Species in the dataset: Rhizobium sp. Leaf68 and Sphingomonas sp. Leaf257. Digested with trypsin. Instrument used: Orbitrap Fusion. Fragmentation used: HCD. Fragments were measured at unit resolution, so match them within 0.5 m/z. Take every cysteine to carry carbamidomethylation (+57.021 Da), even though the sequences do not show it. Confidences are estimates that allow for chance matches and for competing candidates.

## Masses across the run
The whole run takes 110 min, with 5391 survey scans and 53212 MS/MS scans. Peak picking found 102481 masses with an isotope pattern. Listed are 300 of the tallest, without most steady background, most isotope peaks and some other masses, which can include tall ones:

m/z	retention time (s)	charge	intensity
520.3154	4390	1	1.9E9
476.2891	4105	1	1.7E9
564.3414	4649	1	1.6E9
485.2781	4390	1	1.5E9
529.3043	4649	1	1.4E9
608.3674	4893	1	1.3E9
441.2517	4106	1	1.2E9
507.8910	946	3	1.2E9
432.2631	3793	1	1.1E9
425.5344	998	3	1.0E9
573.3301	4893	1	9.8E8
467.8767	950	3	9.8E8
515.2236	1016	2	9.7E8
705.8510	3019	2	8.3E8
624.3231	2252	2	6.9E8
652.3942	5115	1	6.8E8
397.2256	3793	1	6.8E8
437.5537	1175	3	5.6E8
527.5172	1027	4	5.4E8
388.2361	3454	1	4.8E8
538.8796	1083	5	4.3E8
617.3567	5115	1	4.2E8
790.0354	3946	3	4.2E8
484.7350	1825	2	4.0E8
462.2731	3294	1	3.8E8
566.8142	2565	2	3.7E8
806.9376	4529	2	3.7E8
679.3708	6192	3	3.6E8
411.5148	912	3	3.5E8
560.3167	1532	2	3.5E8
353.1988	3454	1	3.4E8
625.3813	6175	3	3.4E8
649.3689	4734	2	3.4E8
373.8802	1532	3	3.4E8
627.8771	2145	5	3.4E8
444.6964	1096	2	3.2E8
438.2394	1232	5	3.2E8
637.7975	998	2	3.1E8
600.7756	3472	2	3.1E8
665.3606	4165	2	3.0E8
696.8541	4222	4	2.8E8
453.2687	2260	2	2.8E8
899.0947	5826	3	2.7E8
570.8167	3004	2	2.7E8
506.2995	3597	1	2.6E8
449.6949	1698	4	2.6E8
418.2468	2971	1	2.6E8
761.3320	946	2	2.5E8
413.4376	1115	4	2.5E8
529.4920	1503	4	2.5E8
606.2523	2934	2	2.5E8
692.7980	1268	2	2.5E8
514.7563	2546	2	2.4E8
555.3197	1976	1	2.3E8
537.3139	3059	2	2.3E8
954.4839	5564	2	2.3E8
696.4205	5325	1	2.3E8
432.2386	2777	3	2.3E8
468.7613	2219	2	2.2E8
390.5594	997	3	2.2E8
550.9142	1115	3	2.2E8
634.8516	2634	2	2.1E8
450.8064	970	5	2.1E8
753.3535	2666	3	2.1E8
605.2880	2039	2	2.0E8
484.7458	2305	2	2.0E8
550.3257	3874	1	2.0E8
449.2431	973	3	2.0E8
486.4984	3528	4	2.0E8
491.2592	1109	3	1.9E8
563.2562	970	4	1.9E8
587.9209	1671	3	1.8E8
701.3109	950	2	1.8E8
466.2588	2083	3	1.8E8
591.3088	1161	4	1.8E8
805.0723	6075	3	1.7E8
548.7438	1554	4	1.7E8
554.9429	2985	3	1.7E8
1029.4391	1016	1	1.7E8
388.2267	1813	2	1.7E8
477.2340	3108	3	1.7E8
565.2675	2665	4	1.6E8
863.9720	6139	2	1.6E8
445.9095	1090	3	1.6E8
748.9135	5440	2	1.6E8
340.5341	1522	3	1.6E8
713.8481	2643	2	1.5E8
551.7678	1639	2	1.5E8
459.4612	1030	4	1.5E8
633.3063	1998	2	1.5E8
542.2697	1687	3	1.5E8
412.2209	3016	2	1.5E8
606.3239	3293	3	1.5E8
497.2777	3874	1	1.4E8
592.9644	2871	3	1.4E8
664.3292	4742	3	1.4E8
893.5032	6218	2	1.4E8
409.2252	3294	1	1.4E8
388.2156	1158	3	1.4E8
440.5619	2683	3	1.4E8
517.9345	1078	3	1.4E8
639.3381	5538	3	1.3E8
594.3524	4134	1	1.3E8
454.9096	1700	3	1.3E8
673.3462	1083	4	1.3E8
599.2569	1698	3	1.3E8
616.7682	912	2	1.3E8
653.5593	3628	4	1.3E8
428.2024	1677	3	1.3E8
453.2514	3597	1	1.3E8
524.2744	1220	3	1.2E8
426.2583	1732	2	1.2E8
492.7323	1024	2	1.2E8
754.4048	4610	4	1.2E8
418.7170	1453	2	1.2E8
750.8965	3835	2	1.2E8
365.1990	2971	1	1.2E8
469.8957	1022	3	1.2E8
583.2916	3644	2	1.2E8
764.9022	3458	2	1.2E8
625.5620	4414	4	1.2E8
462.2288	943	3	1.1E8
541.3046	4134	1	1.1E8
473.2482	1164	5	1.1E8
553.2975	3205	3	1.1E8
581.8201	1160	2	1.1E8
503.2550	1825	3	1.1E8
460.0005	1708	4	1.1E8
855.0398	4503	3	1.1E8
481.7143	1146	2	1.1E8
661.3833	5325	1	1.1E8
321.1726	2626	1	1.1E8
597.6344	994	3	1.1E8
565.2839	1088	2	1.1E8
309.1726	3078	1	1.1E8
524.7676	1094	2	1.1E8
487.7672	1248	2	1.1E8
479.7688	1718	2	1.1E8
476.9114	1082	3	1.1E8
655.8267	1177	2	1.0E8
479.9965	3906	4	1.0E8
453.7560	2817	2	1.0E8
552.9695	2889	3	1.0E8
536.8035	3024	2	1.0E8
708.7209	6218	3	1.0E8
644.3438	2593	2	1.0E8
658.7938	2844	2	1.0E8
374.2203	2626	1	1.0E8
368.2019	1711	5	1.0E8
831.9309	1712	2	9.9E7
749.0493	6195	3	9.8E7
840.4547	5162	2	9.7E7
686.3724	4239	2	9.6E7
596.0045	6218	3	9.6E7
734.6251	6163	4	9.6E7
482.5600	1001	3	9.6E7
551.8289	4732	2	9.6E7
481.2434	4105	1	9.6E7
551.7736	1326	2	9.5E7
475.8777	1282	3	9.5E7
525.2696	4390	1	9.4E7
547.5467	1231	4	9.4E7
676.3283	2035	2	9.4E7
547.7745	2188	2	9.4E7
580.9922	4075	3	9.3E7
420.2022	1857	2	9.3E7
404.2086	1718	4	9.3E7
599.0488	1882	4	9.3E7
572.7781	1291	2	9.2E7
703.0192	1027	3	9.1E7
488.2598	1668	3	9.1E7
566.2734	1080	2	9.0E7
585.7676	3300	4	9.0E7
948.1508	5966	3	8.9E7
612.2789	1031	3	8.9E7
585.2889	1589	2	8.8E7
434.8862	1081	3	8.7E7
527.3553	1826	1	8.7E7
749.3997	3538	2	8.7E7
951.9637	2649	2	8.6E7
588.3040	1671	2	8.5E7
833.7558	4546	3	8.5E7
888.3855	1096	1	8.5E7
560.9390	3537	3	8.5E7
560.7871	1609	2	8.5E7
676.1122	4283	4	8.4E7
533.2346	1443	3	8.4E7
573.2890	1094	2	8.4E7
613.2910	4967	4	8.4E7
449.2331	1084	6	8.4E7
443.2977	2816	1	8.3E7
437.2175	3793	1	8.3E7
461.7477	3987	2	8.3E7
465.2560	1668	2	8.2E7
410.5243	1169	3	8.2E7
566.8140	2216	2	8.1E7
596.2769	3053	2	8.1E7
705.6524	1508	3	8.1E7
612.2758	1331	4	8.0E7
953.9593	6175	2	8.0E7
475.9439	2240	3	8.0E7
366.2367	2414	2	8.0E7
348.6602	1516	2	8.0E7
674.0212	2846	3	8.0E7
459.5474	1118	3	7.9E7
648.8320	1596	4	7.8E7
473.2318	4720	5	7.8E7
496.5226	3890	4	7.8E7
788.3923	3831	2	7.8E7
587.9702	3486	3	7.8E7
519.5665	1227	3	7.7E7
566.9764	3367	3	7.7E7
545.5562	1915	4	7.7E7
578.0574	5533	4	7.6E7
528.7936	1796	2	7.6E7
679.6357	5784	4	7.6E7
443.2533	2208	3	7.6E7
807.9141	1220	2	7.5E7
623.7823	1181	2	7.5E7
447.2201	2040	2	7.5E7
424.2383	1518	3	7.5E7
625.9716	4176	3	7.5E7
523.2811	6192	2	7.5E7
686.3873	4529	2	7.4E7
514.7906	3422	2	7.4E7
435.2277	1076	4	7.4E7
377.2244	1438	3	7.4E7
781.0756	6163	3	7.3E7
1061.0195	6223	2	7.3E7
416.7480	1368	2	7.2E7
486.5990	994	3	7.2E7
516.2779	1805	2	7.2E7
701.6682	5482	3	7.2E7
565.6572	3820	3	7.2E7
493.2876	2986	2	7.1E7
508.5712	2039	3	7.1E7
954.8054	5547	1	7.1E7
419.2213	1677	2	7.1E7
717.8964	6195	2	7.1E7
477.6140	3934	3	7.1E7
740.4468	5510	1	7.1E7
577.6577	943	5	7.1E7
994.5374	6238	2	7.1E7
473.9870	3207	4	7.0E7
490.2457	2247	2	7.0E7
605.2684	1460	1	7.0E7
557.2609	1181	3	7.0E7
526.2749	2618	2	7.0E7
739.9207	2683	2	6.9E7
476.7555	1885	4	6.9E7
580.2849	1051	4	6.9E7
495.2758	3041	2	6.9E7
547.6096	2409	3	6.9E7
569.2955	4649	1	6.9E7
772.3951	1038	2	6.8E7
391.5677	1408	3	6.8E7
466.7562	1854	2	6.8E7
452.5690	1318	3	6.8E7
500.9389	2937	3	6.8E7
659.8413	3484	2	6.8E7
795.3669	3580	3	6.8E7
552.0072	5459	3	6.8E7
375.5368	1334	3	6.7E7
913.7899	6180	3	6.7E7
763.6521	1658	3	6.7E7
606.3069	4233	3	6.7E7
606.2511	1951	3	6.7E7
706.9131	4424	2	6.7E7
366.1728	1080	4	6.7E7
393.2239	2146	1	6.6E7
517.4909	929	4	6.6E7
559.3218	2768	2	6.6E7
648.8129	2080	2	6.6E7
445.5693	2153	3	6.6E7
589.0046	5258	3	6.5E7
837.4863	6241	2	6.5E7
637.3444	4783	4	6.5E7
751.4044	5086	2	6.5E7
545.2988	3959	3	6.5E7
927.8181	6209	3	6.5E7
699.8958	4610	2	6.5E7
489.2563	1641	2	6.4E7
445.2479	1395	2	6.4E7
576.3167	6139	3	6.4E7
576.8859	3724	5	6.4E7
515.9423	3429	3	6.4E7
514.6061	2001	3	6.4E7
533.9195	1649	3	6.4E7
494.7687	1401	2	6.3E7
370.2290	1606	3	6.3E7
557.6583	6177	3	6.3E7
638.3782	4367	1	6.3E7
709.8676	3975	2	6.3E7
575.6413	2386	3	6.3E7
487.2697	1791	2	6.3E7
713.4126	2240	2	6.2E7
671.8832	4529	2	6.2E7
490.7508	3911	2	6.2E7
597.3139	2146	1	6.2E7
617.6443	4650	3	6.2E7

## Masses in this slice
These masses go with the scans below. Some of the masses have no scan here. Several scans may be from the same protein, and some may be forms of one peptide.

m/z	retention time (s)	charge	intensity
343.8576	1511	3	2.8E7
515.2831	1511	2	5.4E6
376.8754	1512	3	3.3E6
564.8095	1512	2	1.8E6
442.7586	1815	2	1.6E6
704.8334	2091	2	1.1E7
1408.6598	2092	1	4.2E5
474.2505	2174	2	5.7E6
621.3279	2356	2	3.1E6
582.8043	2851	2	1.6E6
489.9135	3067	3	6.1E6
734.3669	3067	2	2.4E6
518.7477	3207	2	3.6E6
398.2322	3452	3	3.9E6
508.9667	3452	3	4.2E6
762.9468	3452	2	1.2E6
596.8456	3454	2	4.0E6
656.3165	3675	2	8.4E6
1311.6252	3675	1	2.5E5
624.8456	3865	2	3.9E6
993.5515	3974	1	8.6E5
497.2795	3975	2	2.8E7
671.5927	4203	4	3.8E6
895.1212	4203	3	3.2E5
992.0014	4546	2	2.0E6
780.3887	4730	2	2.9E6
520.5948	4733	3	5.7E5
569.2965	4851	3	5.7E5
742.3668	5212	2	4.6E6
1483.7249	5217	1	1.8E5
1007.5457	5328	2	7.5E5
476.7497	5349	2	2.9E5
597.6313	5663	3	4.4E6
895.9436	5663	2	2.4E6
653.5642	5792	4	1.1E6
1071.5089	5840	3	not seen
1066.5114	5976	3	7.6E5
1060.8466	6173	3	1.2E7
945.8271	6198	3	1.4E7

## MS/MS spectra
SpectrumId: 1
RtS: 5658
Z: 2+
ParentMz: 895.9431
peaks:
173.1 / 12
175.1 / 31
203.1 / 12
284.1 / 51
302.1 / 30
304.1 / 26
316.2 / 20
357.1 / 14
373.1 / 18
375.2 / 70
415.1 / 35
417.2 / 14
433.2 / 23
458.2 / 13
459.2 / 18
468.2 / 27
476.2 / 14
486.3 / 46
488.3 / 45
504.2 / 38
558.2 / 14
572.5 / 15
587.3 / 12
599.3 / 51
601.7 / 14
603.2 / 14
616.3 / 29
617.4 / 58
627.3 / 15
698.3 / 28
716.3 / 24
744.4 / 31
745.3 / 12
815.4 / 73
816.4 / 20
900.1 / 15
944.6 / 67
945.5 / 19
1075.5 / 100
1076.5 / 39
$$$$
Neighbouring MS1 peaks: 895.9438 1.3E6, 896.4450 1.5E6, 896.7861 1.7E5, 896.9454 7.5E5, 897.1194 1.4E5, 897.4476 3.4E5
Peptide call: ATEMALVMEAQQLAER
Conf.: 99%
Also possible: none
Peaks accounted for:
y9	1075.5
y7	815.4
y3	375.2
y8	944.6
b6	617.4
b3-H2O	284.1
b6-H2O or y5-NH3	599.3
b5-H2O	486.3
y4	488.3
y9 iso1	1076.5
b5	504.2
b4-H2O	415.1
y6	744.4
y1	175.1
b3	302.1
y5	616.3
b7-H2O	698.3
y2	304.1
b7	716.3
b4	433.2
y7 iso1	816.4
y8 iso1	945.5
y3-H2O	357.1
a5	476.2
b2	173.1
y6 iso1	745.3

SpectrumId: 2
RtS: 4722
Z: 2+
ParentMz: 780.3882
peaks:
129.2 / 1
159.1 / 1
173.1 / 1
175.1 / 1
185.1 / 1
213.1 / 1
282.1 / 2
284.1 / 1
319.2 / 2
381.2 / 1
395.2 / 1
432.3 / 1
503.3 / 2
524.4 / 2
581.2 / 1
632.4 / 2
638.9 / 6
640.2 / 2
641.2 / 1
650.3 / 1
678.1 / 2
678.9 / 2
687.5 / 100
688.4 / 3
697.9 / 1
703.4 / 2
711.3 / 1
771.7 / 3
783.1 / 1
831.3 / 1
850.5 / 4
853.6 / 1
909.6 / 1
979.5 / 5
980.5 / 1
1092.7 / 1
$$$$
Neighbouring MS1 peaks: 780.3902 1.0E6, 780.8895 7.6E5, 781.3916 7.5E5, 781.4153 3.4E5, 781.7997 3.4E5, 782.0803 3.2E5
Peptide call: ADPPSIEFAEALGSR
Conf.: 99%
Also possible: none
Peaks accounted for:
y13++	687.5
y12++	638.9
y9	979.5
y8	850.5
prec-H2O++	771.7
y5	503.3
y6	632.4
y3	319.2
y1	175.1
y9 iso1	980.5

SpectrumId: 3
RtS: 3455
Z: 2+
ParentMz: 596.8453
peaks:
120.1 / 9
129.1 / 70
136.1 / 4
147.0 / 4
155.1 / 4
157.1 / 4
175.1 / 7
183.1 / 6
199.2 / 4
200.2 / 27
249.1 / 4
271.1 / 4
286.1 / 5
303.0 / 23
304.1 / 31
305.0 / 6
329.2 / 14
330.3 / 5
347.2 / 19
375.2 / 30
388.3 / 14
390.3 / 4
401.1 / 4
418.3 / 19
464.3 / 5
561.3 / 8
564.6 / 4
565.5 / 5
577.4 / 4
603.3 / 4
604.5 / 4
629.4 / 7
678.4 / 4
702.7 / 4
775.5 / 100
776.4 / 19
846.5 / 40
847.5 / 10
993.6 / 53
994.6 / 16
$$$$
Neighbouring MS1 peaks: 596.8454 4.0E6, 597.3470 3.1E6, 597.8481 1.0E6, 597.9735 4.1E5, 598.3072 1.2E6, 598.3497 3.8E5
Peptide call: AKFAPTIFAAR
Conf.: 99%
Also possible: none
Peaks accounted for:
y7	775.5
y9	993.6
y8	846.5
b2	200.2
b3	347.2
b4	418.3
y7 iso1	776.4
y9 iso1	994.6
b3-H2O	329.2
y7++	388.3
y8 iso1	847.5
imm(F)	120.1
y10++	561.3
y1	175.1
b2-NH3	183.1
y4	464.3
b4-NH3	401.1
a4	390.3
y6	678.4
y5	577.4
y1-H2O	157.1

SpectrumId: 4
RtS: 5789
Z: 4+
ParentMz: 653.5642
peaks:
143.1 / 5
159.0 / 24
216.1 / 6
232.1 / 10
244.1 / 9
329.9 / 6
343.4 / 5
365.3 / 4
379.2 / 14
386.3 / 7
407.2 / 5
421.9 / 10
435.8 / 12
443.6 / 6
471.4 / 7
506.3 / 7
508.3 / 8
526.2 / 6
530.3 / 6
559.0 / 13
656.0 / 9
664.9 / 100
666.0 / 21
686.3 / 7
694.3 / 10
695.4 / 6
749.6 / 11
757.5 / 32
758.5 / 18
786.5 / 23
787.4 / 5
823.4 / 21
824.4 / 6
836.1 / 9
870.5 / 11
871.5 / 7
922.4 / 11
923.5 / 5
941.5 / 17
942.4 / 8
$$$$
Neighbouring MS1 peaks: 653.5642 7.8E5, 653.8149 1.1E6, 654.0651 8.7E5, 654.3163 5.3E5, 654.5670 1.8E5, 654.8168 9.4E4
Peptide call: AAHFVCALAVGWPDGHVEWFEGR
Conf.: 99%
Also possible: none
Peaks accounted for:
y11++	664.9
b7 or y12++	757.5
imm(W)	159.0
y13++	786.5
y6	823.4
b9	941.5
b7++	379.2
y9++	559.0
b8++	435.8
b8	870.5
y7	922.4
y2	232.1
y5	694.3
y11-H2O++	656.0
y14++	836.1
b9 iso1	942.4
b9++	471.4
b6	686.3
b5	526.2
y8++	530.3
y6 iso1	824.4
b2	143.1

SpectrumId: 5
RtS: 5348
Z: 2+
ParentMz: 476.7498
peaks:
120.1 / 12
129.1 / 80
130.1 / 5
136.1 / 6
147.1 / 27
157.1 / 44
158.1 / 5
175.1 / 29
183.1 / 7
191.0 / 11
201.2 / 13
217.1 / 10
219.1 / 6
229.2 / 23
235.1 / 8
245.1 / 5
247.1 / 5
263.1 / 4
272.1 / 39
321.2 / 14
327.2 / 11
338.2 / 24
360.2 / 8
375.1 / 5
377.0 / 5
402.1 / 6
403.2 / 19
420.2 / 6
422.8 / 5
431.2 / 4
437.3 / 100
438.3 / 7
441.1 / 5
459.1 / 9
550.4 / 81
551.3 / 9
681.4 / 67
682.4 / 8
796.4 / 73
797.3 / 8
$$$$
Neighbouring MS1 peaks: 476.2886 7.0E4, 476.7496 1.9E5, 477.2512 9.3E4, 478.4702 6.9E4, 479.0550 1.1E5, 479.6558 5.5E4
Peptide call: (carb)-LDMIVYR
Conf.: 90%
Also possible: none
Peaks accounted for:
y3	437.3
y4	550.4
a1	129.1
y6	796.4
y5	681.4
b1	157.1
b2	272.1
y1	175.1
y2	338.2
b3	403.2
y2-NH3	321.2
y4 iso1	551.3
y5 iso1	682.4
y6 iso1	797.3
y3 iso1	438.3
y3-NH3	420.2
imm(Y)	136.1
a3	375.1

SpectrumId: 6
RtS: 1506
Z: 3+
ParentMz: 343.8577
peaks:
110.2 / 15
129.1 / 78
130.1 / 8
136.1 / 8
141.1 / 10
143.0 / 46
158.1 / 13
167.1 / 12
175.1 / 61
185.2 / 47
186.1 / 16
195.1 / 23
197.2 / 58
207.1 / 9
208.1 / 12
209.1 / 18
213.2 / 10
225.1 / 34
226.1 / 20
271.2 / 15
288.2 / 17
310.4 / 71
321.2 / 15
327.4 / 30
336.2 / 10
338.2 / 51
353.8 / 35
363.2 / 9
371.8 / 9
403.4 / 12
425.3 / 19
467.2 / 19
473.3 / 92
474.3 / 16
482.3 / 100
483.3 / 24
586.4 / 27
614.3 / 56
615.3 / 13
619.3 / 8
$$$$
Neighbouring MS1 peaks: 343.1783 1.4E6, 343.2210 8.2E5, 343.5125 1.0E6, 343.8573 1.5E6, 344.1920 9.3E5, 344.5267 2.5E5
Peptide call: (pyro)-QLVSHGHIR
Conf.: 99%
Also possible: none
Peaks accounted for:
y4	482.3
y5++	310.4
y1	175.1
a2	197.2
prec-H2O+++	338.2
y6++	353.8
b2	225.1
y4 iso1	483.3
y3	425.3
y2	288.2
y2-NH3	271.2
imm(H)	110.2
y1-NH3	158.1
b2-NH3	208.1
y7++	403.4
y3++	213.2
b2-H2O or y5+++	207.1
b7++	371.8
y5	619.3

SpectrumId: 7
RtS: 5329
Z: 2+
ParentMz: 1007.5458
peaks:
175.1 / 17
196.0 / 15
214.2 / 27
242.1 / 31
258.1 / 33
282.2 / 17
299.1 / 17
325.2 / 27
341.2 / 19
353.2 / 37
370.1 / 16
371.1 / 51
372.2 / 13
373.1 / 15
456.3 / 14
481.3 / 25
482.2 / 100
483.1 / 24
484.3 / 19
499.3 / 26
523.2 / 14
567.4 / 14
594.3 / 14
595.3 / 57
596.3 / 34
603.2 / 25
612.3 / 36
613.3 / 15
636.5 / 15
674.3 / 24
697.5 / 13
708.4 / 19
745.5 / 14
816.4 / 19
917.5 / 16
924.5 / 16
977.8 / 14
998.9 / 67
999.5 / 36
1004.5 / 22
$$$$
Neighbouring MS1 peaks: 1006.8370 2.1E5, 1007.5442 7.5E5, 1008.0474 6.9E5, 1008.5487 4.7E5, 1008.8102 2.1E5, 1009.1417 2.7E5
Peptide call: QIGAELIGLDSTAAATEVVR
Conf.: 99%
Also possible: none
Peaks accounted for:
b5-NH3	482.2
prec-H2O++	998.9
b6-NH3	595.3
b4-NH3	353.2
prec-NH3++	999.5
b6	612.3
b2	242.1
a2	214.2
b5	499.3
y5	603.2
b5-H2O	481.3
b5-NH3 iso1	483.1
y6	674.3
y10	1004.5
y8	816.4
b7-NH3	708.4
b3	299.1
b3-NH3	282.2
y1	175.1
b4	370.1
y9	917.5
y3	373.1
b6 iso1	613.3
b6-H2O	594.3
y7	745.5

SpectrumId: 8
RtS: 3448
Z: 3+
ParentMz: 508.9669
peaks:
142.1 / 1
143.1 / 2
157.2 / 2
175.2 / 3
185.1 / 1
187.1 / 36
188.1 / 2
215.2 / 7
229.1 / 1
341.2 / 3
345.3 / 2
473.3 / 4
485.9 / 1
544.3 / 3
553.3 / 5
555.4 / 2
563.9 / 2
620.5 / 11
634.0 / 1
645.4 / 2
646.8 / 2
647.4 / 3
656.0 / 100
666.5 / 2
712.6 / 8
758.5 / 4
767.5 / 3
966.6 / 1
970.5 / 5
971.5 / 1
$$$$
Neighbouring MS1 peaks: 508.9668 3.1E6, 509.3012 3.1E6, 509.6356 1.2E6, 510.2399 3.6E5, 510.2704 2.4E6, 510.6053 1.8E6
Peptide call: TLAIRPDLTAQIGR
Conf.: 90%
Also possible: none
Peaks accounted for:
y12++	656.0
a2	187.1
y11++	620.5
y13++	712.6
y9	970.5
y7	758.5
y4	473.3
y5	544.3
y1	175.2
b7	767.5
y10++	563.9
b5	555.4
y6	645.4
y3	345.3
y9 iso1	971.5

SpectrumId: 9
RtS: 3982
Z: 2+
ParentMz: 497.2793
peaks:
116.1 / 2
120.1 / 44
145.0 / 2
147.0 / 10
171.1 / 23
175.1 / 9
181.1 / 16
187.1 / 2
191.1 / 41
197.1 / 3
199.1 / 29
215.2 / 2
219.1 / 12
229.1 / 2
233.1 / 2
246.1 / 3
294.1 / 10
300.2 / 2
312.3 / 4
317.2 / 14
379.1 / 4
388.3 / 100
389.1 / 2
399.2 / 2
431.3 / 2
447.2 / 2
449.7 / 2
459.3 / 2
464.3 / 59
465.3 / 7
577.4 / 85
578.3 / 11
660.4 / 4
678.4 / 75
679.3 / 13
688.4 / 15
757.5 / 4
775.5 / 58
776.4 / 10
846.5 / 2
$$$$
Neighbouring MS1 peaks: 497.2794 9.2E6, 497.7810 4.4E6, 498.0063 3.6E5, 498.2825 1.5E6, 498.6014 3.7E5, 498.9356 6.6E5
Against scan 3, the neutral mass is about 199.13 Da lighter. Recurring here: that scan's y1, y4, y5, y6, y7, y7++ and y8. Shifted by that mass: scan 3's b4 to 219.1 (b2 here).
Peptide call: FAPTIFAAR
Conf.: 99%
Also possible: none
Peaks accounted for:
y7++	388.3
y5	577.4
y6	678.4
y4	464.3
y7	775.5
a2	191.1
y3	317.2
y6 iso1	679.3
b2	219.1
y5 iso1	578.3
y7 iso1	776.4
y1	175.1
y4 iso1	465.3
y7-H2O	757.5
y2	246.1
y3-NH3	300.2
y8	846.5
y4-NH3	447.2
y2-NH3	229.1
b4-H2O	399.2

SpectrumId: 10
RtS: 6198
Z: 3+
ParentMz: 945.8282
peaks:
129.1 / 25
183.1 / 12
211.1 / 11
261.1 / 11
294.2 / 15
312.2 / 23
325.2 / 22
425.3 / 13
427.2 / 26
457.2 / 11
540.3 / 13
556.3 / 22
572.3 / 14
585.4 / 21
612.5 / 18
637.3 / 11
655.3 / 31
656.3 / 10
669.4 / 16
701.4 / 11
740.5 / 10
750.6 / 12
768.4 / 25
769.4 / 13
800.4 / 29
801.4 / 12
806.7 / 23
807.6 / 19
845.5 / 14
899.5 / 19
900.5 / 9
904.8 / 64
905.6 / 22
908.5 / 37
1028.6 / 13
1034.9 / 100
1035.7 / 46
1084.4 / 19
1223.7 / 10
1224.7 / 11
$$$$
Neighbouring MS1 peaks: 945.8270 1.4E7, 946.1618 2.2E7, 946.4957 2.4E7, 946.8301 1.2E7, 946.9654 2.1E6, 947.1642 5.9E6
Peptide call: IPTLDEVPYPVKMEPNLVVEFYSR
Conf.: 99%
Also possible: none
Peaks accounted for:
y17++	1034.9
y15++	904.8
y23+++	908.5
y6	800.4
b7	768.4
y13++ or b14++	806.7
b3	312.2
y18++	1084.4
y7	899.5
y10++	612.5
b6	669.4
b3-H2O	294.2
y4	572.3
y3 or b4	425.3
b7 iso1	769.4
b5	540.3
b9	1028.6
a2	183.1
y6 iso1	801.4
b2	211.1
y5	701.4
b11	1224.7
y10	1223.7
y7 iso1	900.5

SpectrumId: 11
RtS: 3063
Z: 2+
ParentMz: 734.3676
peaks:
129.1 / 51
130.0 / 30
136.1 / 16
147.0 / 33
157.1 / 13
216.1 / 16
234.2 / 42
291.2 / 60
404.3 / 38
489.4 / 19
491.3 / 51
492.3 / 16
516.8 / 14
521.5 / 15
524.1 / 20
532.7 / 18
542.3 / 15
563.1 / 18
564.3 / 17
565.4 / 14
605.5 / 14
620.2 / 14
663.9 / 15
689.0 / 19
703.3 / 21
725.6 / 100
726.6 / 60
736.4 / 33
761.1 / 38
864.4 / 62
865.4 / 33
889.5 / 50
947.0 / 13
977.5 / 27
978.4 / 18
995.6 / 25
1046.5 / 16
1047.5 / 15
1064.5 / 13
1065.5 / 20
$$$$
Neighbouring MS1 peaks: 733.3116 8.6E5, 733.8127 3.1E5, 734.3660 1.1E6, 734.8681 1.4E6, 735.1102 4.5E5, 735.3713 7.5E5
Peptide call: RCFVGDEISLGSK
Conf.: 99%
Also possible: none
Peaks accounted for:
prec-H2O++	725.6
b7	864.4
y3	291.2
a1	129.1
y5	491.3
y2	234.2
y4	404.3
b7 iso1	865.4
y1	147.0
b8	977.5
b8++	489.4
b4	563.1
b9++	532.7
b8 iso1	978.4
y2-H2O	216.1
b9-H2O	1046.5
y5 iso1	492.3
b5	620.2
b9	1064.5

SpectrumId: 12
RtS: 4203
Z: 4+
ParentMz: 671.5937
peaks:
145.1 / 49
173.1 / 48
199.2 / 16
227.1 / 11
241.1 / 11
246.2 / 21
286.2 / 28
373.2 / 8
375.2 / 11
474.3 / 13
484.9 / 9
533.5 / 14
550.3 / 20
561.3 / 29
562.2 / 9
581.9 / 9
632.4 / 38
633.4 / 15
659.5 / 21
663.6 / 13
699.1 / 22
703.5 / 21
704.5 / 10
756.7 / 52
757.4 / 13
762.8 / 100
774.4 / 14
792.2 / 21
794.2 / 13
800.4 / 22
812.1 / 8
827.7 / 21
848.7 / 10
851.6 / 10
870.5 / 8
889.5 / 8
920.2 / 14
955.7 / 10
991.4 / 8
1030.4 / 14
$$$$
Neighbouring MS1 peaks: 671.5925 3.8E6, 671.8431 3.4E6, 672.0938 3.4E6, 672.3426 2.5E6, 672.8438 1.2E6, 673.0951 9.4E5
Peptide call: TALLPEGYHDRLPPYADAAASVEAR
Conf.: 99%
Also possible: none
Peaks accounted for:
y21+++	762.8
a2	145.1
b2	173.1
y6	632.4
y5	561.3
b3	286.2
y22+++	800.4
y2	246.2
y13++	659.5
y7	703.5
y6 iso1	633.4
y8	774.4
y17++	920.2
y19++	1030.4
y4	474.3
y15++	794.2
y3	375.2
y16++	851.6
y7 iso1	704.5
b17++	955.7
y5 iso1	562.2
b18++	991.4
y9	889.5

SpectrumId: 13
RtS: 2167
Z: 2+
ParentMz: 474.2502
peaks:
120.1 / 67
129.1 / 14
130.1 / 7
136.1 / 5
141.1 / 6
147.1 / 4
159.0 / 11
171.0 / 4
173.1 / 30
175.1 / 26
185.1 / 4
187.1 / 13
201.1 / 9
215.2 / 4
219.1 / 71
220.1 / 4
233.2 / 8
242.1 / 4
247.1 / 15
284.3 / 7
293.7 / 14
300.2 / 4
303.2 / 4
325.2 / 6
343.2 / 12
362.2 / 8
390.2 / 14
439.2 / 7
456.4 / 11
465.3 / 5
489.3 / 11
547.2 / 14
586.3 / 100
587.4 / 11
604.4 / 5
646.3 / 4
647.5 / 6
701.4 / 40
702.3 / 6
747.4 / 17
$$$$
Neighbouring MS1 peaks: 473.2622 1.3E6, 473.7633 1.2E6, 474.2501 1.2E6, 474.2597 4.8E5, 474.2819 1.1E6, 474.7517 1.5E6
Peptide call: FVDPVSQR
Conf.: 95%
Also possible: none
Peaks accounted for:
y5	586.3
a2	219.1
y6	701.4
y1	175.1
b2	247.1
y5++	293.7
y3	390.2
y5 iso1	587.4
y4	489.3
b3	362.2
y6 iso1	702.3
prec-H2O++	465.3
y2	303.2

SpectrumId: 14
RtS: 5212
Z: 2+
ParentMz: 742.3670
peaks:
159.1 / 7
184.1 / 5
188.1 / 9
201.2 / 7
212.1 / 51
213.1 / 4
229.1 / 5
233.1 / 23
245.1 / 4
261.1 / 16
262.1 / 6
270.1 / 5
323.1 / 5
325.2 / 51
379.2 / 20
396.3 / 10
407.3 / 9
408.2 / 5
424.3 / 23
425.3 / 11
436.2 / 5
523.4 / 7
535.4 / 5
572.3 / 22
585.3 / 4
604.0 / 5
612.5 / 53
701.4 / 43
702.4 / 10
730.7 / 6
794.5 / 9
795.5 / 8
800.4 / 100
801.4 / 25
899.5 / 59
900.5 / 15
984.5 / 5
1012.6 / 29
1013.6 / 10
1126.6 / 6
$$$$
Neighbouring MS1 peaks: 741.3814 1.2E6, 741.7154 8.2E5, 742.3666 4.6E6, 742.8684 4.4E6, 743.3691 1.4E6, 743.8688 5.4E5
Relative to scan 10, the neutral mass is about 1351.74 Da lighter. Recurring here: that scan's y4, y5, y6, y7 and y10++.
Peptide call: MEPNLVVEFYSR
Conf.: 99%
Also possible: none
Peaks accounted for:
y6	800.4
y7	899.5
y10++	612.5
y5	701.4
y8	1012.6
y6 iso1	801.4
a2	233.1
y4	572.3
b2	261.1
y7 iso1	900.5
y3	425.3
y8 iso1	1013.6
y5 iso1	702.4
y3-H2O	407.3
y9	1126.6
y2-NH3	245.1
b5	585.3

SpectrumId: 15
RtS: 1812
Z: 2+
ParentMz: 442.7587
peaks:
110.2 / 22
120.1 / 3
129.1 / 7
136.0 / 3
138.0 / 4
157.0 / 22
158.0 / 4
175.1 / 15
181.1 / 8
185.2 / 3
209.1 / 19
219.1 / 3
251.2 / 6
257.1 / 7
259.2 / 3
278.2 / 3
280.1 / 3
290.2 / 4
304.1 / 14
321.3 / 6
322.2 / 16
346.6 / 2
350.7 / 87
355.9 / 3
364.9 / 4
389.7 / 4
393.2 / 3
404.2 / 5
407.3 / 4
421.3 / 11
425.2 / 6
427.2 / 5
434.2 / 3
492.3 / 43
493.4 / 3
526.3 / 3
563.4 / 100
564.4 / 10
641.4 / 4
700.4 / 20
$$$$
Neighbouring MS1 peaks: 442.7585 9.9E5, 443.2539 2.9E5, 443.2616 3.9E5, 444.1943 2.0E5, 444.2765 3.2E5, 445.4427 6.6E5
Peptide call: ALHAAFVR
Conf.: 99%
Also possible: none
Peaks accounted for:
y5	563.4
y6++	350.7
y4	492.3
imm(H)	110.2
y1-H2O or a2	157.0
y6	700.4
b3	322.2
y1	175.1
b3-H2O	304.1
y3	421.3
y5 iso1	564.4
y2-NH3	257.1
y3-NH3	404.2
y7++	407.3
imm(F)	120.1
b2	185.2
y4 iso1	493.4
b4	393.2

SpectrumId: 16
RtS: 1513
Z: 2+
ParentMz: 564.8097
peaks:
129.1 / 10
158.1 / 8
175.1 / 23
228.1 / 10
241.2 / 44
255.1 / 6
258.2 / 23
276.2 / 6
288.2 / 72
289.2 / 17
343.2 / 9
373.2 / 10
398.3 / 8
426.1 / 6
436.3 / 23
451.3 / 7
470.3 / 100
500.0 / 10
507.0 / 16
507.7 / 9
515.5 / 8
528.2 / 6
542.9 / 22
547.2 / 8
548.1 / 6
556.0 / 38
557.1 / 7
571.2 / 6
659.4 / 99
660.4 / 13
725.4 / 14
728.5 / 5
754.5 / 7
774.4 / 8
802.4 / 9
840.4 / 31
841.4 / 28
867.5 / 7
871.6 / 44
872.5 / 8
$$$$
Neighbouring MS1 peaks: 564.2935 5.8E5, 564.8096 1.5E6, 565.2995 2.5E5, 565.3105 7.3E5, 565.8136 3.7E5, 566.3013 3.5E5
Peptide call: TRPN(deam)GLNLSR
Conf.: 98%
Also possible: none
Peaks accounted for:
b4	470.3
y6	659.4
y8	871.6
b2-NH3	241.2
prec-H2O++	556.0
b2	258.2
y8++	436.3
y1	175.1
y6 iso1	660.4
y8 iso1	872.5
y1-NH3	158.1
y7	774.4
b8	867.5
b7	754.5

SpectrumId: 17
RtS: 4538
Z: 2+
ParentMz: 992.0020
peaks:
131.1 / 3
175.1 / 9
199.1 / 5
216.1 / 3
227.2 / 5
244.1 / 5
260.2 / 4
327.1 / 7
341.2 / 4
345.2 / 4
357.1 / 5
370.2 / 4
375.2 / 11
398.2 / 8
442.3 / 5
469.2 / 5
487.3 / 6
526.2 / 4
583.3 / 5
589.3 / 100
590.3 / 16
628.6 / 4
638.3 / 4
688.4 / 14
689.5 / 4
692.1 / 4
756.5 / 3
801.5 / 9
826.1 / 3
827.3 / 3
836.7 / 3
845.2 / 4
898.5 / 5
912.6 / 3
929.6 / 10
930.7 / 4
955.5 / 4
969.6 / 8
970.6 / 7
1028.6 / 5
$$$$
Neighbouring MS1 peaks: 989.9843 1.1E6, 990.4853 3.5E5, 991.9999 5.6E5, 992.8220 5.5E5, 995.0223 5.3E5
Peptide call: GWTAAGGPADAVQLVPTTDR
Conf.: 99%
Also possible: none
Peaks accounted for:
y5	589.3
y5 iso1	590.3
y6	688.4
y8	929.6
y1	175.1
y7	801.5
b4-H2O	398.2
b3-H2O	327.1
b5	487.3
y9	1028.6
b5-H2O	469.2
b7-H2O	583.3
b2	244.1
y6 iso1	689.5
y8 iso1	930.7
b3	345.2
b6-H2O	526.2
b11	955.5
a2	216.1

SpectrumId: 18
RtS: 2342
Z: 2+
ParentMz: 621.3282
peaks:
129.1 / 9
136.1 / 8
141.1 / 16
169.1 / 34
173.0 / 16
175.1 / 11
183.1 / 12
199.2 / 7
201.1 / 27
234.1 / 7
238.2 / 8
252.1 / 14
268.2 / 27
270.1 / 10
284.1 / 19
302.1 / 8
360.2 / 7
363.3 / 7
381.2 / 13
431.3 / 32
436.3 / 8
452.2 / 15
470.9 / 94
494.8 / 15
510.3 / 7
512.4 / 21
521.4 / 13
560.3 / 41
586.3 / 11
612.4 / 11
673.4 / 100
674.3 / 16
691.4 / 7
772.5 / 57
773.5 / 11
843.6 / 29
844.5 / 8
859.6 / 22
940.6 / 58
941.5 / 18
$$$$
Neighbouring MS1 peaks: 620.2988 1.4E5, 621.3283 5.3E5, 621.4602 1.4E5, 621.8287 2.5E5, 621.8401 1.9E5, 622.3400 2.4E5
Peptide call: EATPAVLEANAR
Conf.: 99%
Also possible: none
Peaks accounted for:
y6	673.4
y9++	470.9
y9	940.6
y7	772.5
y5	560.3
y4	431.3
y8	843.6
b2	201.1
y10-H2O++	512.4
b3-H2O	284.1
y9 iso1	941.5
y6 iso1	674.3
a2	173.0
b5-H2O	452.2
y10++	521.4
b4-H2O	381.2
b2-H2O	183.1
y7 iso1	773.5
prec-H2O++	612.4
y1	175.1
b3	302.1
y8 iso1	844.5
y3	360.2

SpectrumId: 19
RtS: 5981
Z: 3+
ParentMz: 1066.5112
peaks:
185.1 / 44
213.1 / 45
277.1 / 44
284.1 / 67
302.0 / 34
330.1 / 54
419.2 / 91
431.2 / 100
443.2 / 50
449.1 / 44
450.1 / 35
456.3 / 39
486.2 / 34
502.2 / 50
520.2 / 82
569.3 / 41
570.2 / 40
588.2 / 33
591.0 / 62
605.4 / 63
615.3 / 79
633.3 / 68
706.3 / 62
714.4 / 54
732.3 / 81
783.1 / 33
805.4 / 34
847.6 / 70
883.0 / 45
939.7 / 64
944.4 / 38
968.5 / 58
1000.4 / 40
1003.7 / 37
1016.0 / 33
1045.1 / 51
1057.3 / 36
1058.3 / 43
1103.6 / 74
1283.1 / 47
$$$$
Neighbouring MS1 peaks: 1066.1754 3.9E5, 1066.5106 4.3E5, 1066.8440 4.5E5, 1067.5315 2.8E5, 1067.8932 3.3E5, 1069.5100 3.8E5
Peptide call: ATEM(ox)ALVMEAQQLAEREVPDYVTADGNTK as its M+1 isotope
Conf.: 95%
Also possible: none
Peaks accounted for:
b4-H2O	431.2
y4	419.2
b5	520.2
b7	732.3
b6-H2O	615.3
y15++	847.6
b6	633.3
b3-H2O	284.1
y17++	939.7
y6	605.4
y7	706.3
y9	968.5
b5-H2O	502.2
y23++	1283.1
y16++	883.0
b4	449.1
y18++	1003.7
b19++	1057.3
b3	302.0
y8	805.4
y14++	783.1

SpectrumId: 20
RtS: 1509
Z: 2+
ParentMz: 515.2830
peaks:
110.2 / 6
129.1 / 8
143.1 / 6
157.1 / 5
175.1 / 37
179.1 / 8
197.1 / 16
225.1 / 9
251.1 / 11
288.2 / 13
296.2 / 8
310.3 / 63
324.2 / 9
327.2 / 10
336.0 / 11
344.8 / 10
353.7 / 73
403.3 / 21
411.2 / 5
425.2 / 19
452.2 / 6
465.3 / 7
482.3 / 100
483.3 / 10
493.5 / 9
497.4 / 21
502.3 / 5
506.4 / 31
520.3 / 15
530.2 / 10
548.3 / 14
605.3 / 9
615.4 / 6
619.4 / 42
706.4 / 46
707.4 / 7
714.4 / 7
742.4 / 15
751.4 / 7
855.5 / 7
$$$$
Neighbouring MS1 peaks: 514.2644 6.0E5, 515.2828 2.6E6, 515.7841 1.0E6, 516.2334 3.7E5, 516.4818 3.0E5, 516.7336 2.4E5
The same neutral mass as scan 6, in a different charge state and at about the same time. Recurring here: that scan's y1, y2, y3, y4, y5, y5++, y6++ and y7++.
Peptide call: (pyro)-QLVSHGHIR
Conf.: 99%
Also possible: none
Peaks accounted for:
y4	482.3
y6++	353.7
y5++	310.3
y6	706.4
y5	619.4
y1	175.1
prec-H2O++	506.4
y7++	403.3
y3	425.2
a2	197.1
a5	520.3
b7	742.4
b5	548.3
y2	288.2
b5-H2O	530.2
y6-H2O++	344.8
y4 iso1	483.3
b2	225.1
b6	605.3
b3	324.2
a3	296.2
a7	714.4
y6 iso1	707.4
y4-NH3	465.3
b8	855.5
imm(H)	110.2
y1-H2O	157.1
b4	411.2

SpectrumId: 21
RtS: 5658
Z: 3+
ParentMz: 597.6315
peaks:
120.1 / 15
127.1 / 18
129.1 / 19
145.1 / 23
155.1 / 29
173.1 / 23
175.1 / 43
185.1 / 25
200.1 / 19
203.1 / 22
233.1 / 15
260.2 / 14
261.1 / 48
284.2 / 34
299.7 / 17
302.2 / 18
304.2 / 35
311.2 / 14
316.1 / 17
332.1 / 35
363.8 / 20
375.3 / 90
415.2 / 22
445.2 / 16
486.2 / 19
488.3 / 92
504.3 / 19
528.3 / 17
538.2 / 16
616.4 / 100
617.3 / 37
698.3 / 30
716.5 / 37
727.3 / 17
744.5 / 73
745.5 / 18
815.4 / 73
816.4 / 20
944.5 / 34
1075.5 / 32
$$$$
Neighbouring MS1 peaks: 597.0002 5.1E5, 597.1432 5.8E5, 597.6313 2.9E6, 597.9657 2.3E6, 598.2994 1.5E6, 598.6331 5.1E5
The same neutral mass as scan 1, at another charge and at about the same time. The peaks in common include that scan's y2, y3, y4, y5, y6, y7, y8 and y9.
Peptide call: ATEMALVMEAQQLAER
Conf.: 99%
Also possible: none
Peaks accounted for:
y5	616.4
y4	488.3
y3	375.3
y7	815.4
y6	744.5
y1	175.1
b7	716.5
y2	304.2
y8	944.5
b3-H2O	284.2
y9	1075.5
b7-H2O	698.3
b2-H2O	155.1
b2	173.1
a2	145.1
b4-H2O or b8-H2O++	415.2
y7 iso1	816.4
b5	504.3
b5-H2O	486.2
b3	302.2
y6-NH3	727.3
y9++	538.2

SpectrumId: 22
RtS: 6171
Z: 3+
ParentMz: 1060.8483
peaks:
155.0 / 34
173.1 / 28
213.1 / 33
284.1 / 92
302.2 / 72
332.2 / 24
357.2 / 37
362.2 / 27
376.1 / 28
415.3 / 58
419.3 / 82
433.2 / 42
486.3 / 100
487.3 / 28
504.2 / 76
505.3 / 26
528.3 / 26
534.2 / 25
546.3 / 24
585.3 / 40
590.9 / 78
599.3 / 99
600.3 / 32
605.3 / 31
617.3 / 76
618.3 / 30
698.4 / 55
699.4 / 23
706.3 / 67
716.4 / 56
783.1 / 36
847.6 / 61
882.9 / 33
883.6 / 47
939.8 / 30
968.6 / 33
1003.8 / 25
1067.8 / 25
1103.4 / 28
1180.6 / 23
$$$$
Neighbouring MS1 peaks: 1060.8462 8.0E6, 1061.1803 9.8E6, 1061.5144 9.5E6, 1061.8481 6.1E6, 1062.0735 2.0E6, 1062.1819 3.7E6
Against scan 21, this peptide measures about 1389.65 Da heavier. Shared peaks include scan 21's b2, b3, b5 and b7.
Peptide call: ATEMALVMEAQQLAEREVPDYVTADGNTK
Conf.: 99%
Also possible: none
Peaks accounted for:
b5-H2O	486.3
b6-H2O	599.3
b3-H2O	284.1
y4	419.3
y11++	590.9
b6	617.3
b5	504.2
b3	302.2
y7	706.3
y15++	847.6
b7	716.4
b7-H2O	698.4
b4	433.2
y14++	783.1
y16++	882.9
y9	968.6
b6-H2O iso1	600.3
y6	605.3
b6 iso1	618.3
y17++	939.8
b2	173.1
b5-H2O iso1	487.3
y20++	1103.4
y3	362.2
b5 iso1	505.3
y5	534.2
y19++	1067.8
y18++ or y27+++	1003.8
y11	1180.6
b7-H2O iso1	699.4

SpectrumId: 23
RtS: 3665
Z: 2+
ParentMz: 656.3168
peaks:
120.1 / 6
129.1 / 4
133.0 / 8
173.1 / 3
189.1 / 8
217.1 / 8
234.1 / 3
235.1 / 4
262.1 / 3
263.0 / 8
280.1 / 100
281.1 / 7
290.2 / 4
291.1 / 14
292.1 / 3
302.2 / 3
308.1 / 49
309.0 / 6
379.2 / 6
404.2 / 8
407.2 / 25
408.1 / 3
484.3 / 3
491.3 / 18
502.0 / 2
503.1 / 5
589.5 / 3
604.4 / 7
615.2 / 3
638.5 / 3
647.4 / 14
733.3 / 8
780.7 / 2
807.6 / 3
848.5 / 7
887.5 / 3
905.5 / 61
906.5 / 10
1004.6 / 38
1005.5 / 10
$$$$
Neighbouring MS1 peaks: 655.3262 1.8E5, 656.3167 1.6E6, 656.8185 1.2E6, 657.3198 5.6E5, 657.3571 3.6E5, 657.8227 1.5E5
Relative to scan 11, the neutral mass is about 156.10 Da lighter. Shared peaks include that scan's y2, y3, y4 and y5. Shifted by that mass: scan 11's b4 to 407.2 (b3 here).
Peptide call: CFVGDEISLGSK
Conf.: 99%
Also possible: none
Peaks accounted for:
a2	280.1
y9	905.5
b2	308.1
y10	1004.6
b3	407.2
y5	491.3
prec-H2O++	647.4
y3	291.1
y9 iso1	906.5
y10 iso1	1005.5
y2-NH3	217.1
a1	133.0
y4	404.2
y7	733.3
y6	604.4
y8	848.5
imm(F)	120.1
a3	379.2
y1-H2O	129.1
b2-H2O	290.2
b3 iso1	408.1
y2	234.1
y9-H2O	887.5

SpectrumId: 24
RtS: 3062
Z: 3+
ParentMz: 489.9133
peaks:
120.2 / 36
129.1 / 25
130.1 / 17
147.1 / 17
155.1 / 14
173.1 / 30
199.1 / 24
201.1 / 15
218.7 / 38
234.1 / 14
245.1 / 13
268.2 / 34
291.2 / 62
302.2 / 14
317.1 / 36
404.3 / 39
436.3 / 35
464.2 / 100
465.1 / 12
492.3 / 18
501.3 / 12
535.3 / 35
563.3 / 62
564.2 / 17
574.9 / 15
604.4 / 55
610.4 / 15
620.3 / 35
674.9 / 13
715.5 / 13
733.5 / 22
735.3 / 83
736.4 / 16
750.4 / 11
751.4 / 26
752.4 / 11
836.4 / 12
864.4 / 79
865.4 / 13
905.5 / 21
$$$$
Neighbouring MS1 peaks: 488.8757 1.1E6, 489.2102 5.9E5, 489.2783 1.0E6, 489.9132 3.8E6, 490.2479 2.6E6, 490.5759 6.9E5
Same neutral mass as scan 11, in a different charge state and at about the same time. Recurring here: scan 11's b4, b5, b7, y1, y2, y3 and y4.
Peptide call: RCFVGDEISLGSK
Conf.: 99%
Also possible: none
Peaks accounted for:
b3	464.2
b6	735.3
b7	864.4
b4	563.3
y3	291.2
y6	604.4
y4	404.3
b2	317.1
imm(F)	120.2
a3	436.3
b5	620.3
a4	535.3
a1 or y1-H2O	129.1
y7	733.5
y9	905.5
b4 iso1	564.2
y1	147.1
b6 iso1	736.4
y2	234.1
b7 iso1	865.4
y7-H2O	715.5
b3 iso1	465.1

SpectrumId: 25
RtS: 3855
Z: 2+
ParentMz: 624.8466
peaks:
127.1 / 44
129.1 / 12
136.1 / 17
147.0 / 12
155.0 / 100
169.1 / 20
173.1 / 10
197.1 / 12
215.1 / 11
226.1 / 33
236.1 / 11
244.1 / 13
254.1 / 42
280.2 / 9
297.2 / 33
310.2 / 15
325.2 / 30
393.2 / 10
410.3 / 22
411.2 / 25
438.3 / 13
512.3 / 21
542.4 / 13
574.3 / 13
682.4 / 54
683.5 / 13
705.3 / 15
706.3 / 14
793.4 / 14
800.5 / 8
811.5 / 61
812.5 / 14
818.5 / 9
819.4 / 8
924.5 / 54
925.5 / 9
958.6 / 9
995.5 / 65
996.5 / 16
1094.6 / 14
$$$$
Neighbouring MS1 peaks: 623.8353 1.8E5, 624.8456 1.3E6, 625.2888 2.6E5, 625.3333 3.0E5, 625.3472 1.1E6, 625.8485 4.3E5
Peptide call: GPVALEGLTTYK
Conf.: 99%
Also possible: none
Peaks accounted for:
b2	155.0
y9	995.5
y7	811.5
y8	924.5
y6	682.4
a2	127.1
b3	254.1
a3	226.1
a4	297.2
b4	325.2
y3	411.2
a5	410.3
y4	512.3
imm(Y)	136.1
y9 iso1	996.5
y2	310.2
y7-H2O	793.4
y10	1094.6
y7 iso1	812.5
y6 iso1	683.5
b5	438.3
y1-H2O	129.1
y1	147.0
b3-H2O	236.1
y3-H2O	393.2
y8 iso1	925.5

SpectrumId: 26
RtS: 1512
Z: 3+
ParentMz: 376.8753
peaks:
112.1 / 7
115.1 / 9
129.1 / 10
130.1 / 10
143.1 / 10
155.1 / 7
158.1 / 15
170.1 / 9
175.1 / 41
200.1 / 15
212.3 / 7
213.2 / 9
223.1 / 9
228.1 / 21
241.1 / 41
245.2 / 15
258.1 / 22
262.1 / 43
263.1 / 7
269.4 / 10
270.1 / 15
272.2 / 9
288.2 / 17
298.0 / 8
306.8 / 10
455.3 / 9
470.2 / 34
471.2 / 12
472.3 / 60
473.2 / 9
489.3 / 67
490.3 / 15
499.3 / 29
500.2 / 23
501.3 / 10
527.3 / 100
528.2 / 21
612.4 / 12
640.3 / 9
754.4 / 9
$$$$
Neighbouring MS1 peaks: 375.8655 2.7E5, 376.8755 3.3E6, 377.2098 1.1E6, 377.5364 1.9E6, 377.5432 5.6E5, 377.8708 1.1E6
Same neutral mass as scan 16, in a different charge state and at about the same time. The peaks in common include that scan's b2, b4, b7 and y1.
Peptide call: TRPN(deam)GLNLSR
Conf.: 98%
Also possible: none
Peaks accounted for:
b5	527.3
y4	489.3
y4-NH3	472.3
y2	262.1
b2-NH3	241.1
y1	175.1
b4	470.2
b2	258.1
b5 iso1	528.2
y4 iso1	490.3
y4++ or y2-NH3	245.2
y1-NH3	158.1
y4-NH3 iso1	473.2
b7	754.4
b6	640.3

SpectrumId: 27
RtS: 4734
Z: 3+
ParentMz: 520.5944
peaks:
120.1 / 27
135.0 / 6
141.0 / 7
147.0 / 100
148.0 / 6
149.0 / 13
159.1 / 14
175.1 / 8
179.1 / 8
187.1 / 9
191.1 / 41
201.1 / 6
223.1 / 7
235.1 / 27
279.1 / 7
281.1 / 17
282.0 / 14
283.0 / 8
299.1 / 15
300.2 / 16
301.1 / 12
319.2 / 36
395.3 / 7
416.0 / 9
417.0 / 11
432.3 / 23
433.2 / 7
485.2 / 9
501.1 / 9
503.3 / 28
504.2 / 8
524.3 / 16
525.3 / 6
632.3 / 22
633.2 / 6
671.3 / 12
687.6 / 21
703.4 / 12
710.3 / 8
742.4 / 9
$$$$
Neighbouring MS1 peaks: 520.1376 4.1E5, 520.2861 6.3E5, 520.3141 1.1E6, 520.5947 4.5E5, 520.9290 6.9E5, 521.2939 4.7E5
Same neutral mass as scan 2, at another charge and at about the same time. Shared peaks include that scan's y1, y3, y5, y6 and y13++.
Peptide call: ADPPSIEFAEALGSR
Conf.: 99%
Also possible: none
Peaks accounted for:
b4++	191.1
y3	319.2
y5	503.3
imm(F)	120.1
y4	432.3
y6	632.3
y13++	687.6
a2	159.1
y7	703.4
b2	187.1
y1	175.1
y5 iso1	504.2
b7	710.3
y4 iso1	433.2
y6 iso1	633.2

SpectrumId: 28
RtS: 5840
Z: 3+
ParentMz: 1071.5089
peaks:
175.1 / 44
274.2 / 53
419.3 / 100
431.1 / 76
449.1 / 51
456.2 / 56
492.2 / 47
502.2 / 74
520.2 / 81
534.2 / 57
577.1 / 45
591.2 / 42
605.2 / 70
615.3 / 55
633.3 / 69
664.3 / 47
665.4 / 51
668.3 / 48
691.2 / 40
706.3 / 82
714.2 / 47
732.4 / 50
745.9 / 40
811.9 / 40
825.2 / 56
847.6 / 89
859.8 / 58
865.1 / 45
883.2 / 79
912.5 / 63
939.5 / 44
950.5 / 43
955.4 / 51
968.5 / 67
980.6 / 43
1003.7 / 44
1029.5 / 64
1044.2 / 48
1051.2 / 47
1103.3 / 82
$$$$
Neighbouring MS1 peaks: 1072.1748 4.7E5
Compared with scan 22, this peptide measures about 31.98 Da heavier. Shared peaks include that scan's y5, y6, y7, y9, y15++, y16++, y17++ and y20++.
Peptide call: ATEM(ox)ALVM(ox)EAQQLAEREVPDYVTADGNTK
Conf.: 99%
Also possible: none
Peaks accounted for:
y4	419.3
y15++	847.6
y20++	1103.3
y7	706.3
b5	520.2
y16++	883.2
b4-H2O	431.1
b5-H2O	502.2
y6	605.2
b6	633.3
y9	968.5
y5	534.2
b15++	825.2
a3	274.2
b4	449.1
b7	732.4
y18++	1003.7
y17++	939.5

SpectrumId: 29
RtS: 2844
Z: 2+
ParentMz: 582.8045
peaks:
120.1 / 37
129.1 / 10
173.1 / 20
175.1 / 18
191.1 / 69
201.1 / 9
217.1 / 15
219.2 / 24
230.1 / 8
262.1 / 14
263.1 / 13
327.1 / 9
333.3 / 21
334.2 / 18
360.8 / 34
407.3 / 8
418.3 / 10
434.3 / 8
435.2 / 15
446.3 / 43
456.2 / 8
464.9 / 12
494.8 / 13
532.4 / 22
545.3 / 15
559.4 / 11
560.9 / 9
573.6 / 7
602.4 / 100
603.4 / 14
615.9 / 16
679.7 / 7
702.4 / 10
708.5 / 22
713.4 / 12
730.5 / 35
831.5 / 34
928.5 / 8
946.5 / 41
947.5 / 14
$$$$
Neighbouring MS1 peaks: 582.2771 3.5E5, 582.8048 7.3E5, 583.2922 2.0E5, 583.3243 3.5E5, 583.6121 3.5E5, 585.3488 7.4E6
Peptide call: AFDTQGVLASR
Conf.: 99%
Also possible: none
Peaks accounted for:
y6	602.4
a2	191.1
y4	446.3
y9	946.5
imm(F)	120.1
y7	730.5
y8	831.5
b2	219.2
y3	333.3
b3	334.2
y1	175.1
b4	435.2
y5	545.3
y9 iso1	947.5
y2	262.1
y6 iso1	603.4
y9-H2O++	464.9
b7-NH3	702.4
b2-H2O	201.1
y9-H2O	928.5

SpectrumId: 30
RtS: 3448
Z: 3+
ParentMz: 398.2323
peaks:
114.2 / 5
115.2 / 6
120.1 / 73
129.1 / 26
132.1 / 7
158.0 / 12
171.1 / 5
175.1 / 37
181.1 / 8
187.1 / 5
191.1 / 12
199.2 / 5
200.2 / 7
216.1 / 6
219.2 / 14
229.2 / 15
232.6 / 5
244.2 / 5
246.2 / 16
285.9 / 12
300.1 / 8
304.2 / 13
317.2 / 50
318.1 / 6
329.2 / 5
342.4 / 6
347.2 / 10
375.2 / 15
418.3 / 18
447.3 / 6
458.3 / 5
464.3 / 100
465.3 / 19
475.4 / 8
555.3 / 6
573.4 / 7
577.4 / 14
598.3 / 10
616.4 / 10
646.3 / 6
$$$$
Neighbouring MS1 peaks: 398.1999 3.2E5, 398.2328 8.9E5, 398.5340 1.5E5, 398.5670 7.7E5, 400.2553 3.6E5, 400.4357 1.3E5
Same neutral mass as scan 3, at another charge and at about the same time. The peaks in common include scan 3's b2, b3, b4, y1, y4 and y5.
Peptide call: AKFAPTIFAAR
Conf.: 99%
Also possible: none
Peaks accounted for:
y4	464.3
imm(F)	120.1
y3	317.2
y1	175.1
y4 iso1	465.3
b4	418.3
y2	246.2
y2-NH3	229.2
y5	577.4
y1-NH3	158.0
b6-H2O	598.3
b6	616.4
b3	347.2
b2	200.2
y4-NH3	447.3
b3-H2O	329.2
y4++	232.6

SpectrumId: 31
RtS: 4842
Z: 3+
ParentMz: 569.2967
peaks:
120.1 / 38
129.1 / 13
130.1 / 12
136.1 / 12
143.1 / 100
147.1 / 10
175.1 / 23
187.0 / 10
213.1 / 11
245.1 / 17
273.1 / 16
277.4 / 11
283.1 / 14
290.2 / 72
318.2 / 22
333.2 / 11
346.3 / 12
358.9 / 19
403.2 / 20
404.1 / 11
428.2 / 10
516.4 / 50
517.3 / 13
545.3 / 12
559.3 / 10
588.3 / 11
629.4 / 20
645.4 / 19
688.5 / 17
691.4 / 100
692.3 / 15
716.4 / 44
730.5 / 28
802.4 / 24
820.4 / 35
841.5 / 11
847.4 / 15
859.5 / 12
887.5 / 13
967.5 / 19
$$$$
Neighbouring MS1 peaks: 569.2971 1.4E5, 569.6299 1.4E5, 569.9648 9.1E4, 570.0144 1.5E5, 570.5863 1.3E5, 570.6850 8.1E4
Peptide call: RTGICGAMETLLIDR
Conf.: 99%
Also possible: none
Peaks accounted for:
y2	290.2
y4	516.4
b7	716.4
y6	730.5
y1	175.1
y3	403.2
y5	629.4
b7++	358.9
b6	645.4
y2-NH3	273.1
b8	847.4
a1	129.1
y4 iso1	517.3
y7	859.5
y7-H2O	841.5
b5	588.3
b4	428.2

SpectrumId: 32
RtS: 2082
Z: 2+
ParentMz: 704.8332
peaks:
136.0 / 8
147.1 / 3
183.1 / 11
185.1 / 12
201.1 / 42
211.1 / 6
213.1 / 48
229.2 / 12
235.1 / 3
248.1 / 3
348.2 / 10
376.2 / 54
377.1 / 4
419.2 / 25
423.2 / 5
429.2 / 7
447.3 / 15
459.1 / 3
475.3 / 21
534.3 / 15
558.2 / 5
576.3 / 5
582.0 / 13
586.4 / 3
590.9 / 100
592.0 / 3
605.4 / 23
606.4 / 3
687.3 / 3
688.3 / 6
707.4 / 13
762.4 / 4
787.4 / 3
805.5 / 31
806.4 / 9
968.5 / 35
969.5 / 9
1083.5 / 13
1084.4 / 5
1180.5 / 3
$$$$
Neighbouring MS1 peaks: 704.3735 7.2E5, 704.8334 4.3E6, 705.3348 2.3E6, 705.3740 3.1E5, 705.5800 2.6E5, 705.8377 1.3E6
Compared with scan 22, this peptide measures about 1771.87 Da lighter. The peaks in common include that scan's y4, y5, y6, y9, y11 and y11++.
Peptide call: EVPDYVTADGNTK
Conf.: 99%
Also possible: none
Peaks accounted for:
y11++	590.9
a2	201.1
y9	968.5
y8	805.5
y4	419.2
y6	605.4
y5	534.3
y10	1083.5
y11-H2O++	582.0
b2	229.2
y9 iso1	969.5
y8 iso1	806.4
imm(Y)	136.0
b2-H2O	211.1
y7-H2O	688.3
a5	576.3
y10 iso1	1084.4
b4-H2O	423.2
y6 iso1	606.4
b5-H2O	586.4
y11	1180.5
y1	147.1
y2	248.1

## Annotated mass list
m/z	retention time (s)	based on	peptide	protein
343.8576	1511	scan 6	(pyro)-QLVSHGHIR	rpsD
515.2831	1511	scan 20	(pyro)-QLVSHGHIR	rpsD
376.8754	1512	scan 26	TRPN(deam)GLNLSR	proA
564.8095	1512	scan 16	TRPN(deam)GLNLSR	proA
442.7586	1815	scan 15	ALHAAFVR	proA
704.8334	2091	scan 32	EVPDYVTADGNTK	rpsD
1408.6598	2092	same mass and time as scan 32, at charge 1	EVPDYVTADGNTK	rpsD
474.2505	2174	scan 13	FVDPVSQR	ATP phosphoribosyltransferase regulatory subunit (A0ABU5LM30)
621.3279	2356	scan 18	EATPAVLEANAR	proA
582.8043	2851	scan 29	AFDTQGVLASR	ATP phosphoribosyltransferase regulatory subunit (A0ABU5LM30)
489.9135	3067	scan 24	RCFVGDEISLGSK	rpsD
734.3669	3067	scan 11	RCFVGDEISLGSK	rpsD
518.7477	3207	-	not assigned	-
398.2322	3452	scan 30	AKFAPTIFAAR	rpsD
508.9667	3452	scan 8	TLAIRPDLTAQIGR	-
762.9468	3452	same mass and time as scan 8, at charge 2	TLAIRPDLTAQIGR	-
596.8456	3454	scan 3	AKFAPTIFAAR	rpsD
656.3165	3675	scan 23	CFVGDEISLGSK	rpsD
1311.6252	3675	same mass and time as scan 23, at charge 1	CFVGDEISLGSK	rpsD
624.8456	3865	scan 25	GPVALEGLTTYK	proA
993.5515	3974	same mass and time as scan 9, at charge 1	FAPTIFAAR	rpsD
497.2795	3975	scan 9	FAPTIFAAR	rpsD
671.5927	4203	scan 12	TALLPEGYHDRLPPYADAAASVEAR	ATP phosphoribosyltransferase regulatory subunit (A0ABU5LM30)
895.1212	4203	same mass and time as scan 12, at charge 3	TALLPEGYHDRLPPYADAAASVEAR	ATP phosphoribosyltransferase regulatory subunit (A0ABU5LM30)
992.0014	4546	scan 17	GWTAAGGPADAVQLVPTTDR	proA
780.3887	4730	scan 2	ADPPSIEFAEALGSR	ATP phosphoribosyltransferase regulatory subunit (A0ABU5LM30)
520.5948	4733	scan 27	ADPPSIEFAEALGSR	ATP phosphoribosyltransferase regulatory subunit (A0ABU5LM30)
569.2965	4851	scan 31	RTGICGAMETLLIDR	proA
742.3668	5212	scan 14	MEPNLVVEFYSR	rpsD
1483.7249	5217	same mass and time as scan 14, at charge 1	MEPNLVVEFYSR	rpsD
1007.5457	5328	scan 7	QIGAELIGLDSTAAATEVVR	ATP phosphoribosyltransferase regulatory subunit (A0ABU5LM30)
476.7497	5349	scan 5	(carb)-LDMIVYR	rpsD
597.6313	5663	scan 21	ATEMALVMEAQQLAER	rpsD
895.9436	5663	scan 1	ATEMALVMEAQQLAER	rpsD
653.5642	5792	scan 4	AAHFVCALAVGWPDGHVEWFEGR	rdgB
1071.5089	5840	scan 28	ATEM(ox)ALVM(ox)EAQQLAEREVPDYVTADGNTK	rpsD
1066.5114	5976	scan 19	ATEM(ox)ALVMEAQQLAEREVPDYVTADGNTK as its M+1 isotope	rpsD
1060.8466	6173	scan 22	ATEMALVMEAQQLAEREVPDYVTADGNTK	rpsD
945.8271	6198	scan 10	IPTLDEVPYPVKMEPNLVVEFYSR	rpsD

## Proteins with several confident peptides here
- Scans 1, 3, 5, 6, 9, 10, 11, 14, 19, 20, 21, 22, 23, 24, 28, 30 and 32: 11 peptides of 30S ribosomal protein S4 (rpsD, A0ABU5LT24, Sphingomonas sanguinis). These scans cover residues 96-122, 134-175 and 181-204 of its 204 residues.
- Scans 2, 7, 12, 13, 27 and 29: 5 peptides of ATP phosphoribosyltransferase regulatory subunit (N4G62_02965, A0ABU5LM30, Sphingomonas sanguinis). These scans cover residues 2-26, 39-53, 65-72, 123-142 and 222-232 of its 368 residues.
- Scans 15, 16, 17, 18, 25, 26 and 31: 6 peptides of Gamma-glutamyl phosphate reductase (proA, A0ABU5LLV0, Sphingomonas sanguinis). These scans cover residues 46-57, 107-116, 163-190, 258-272 and 398-409 of its 420 residues.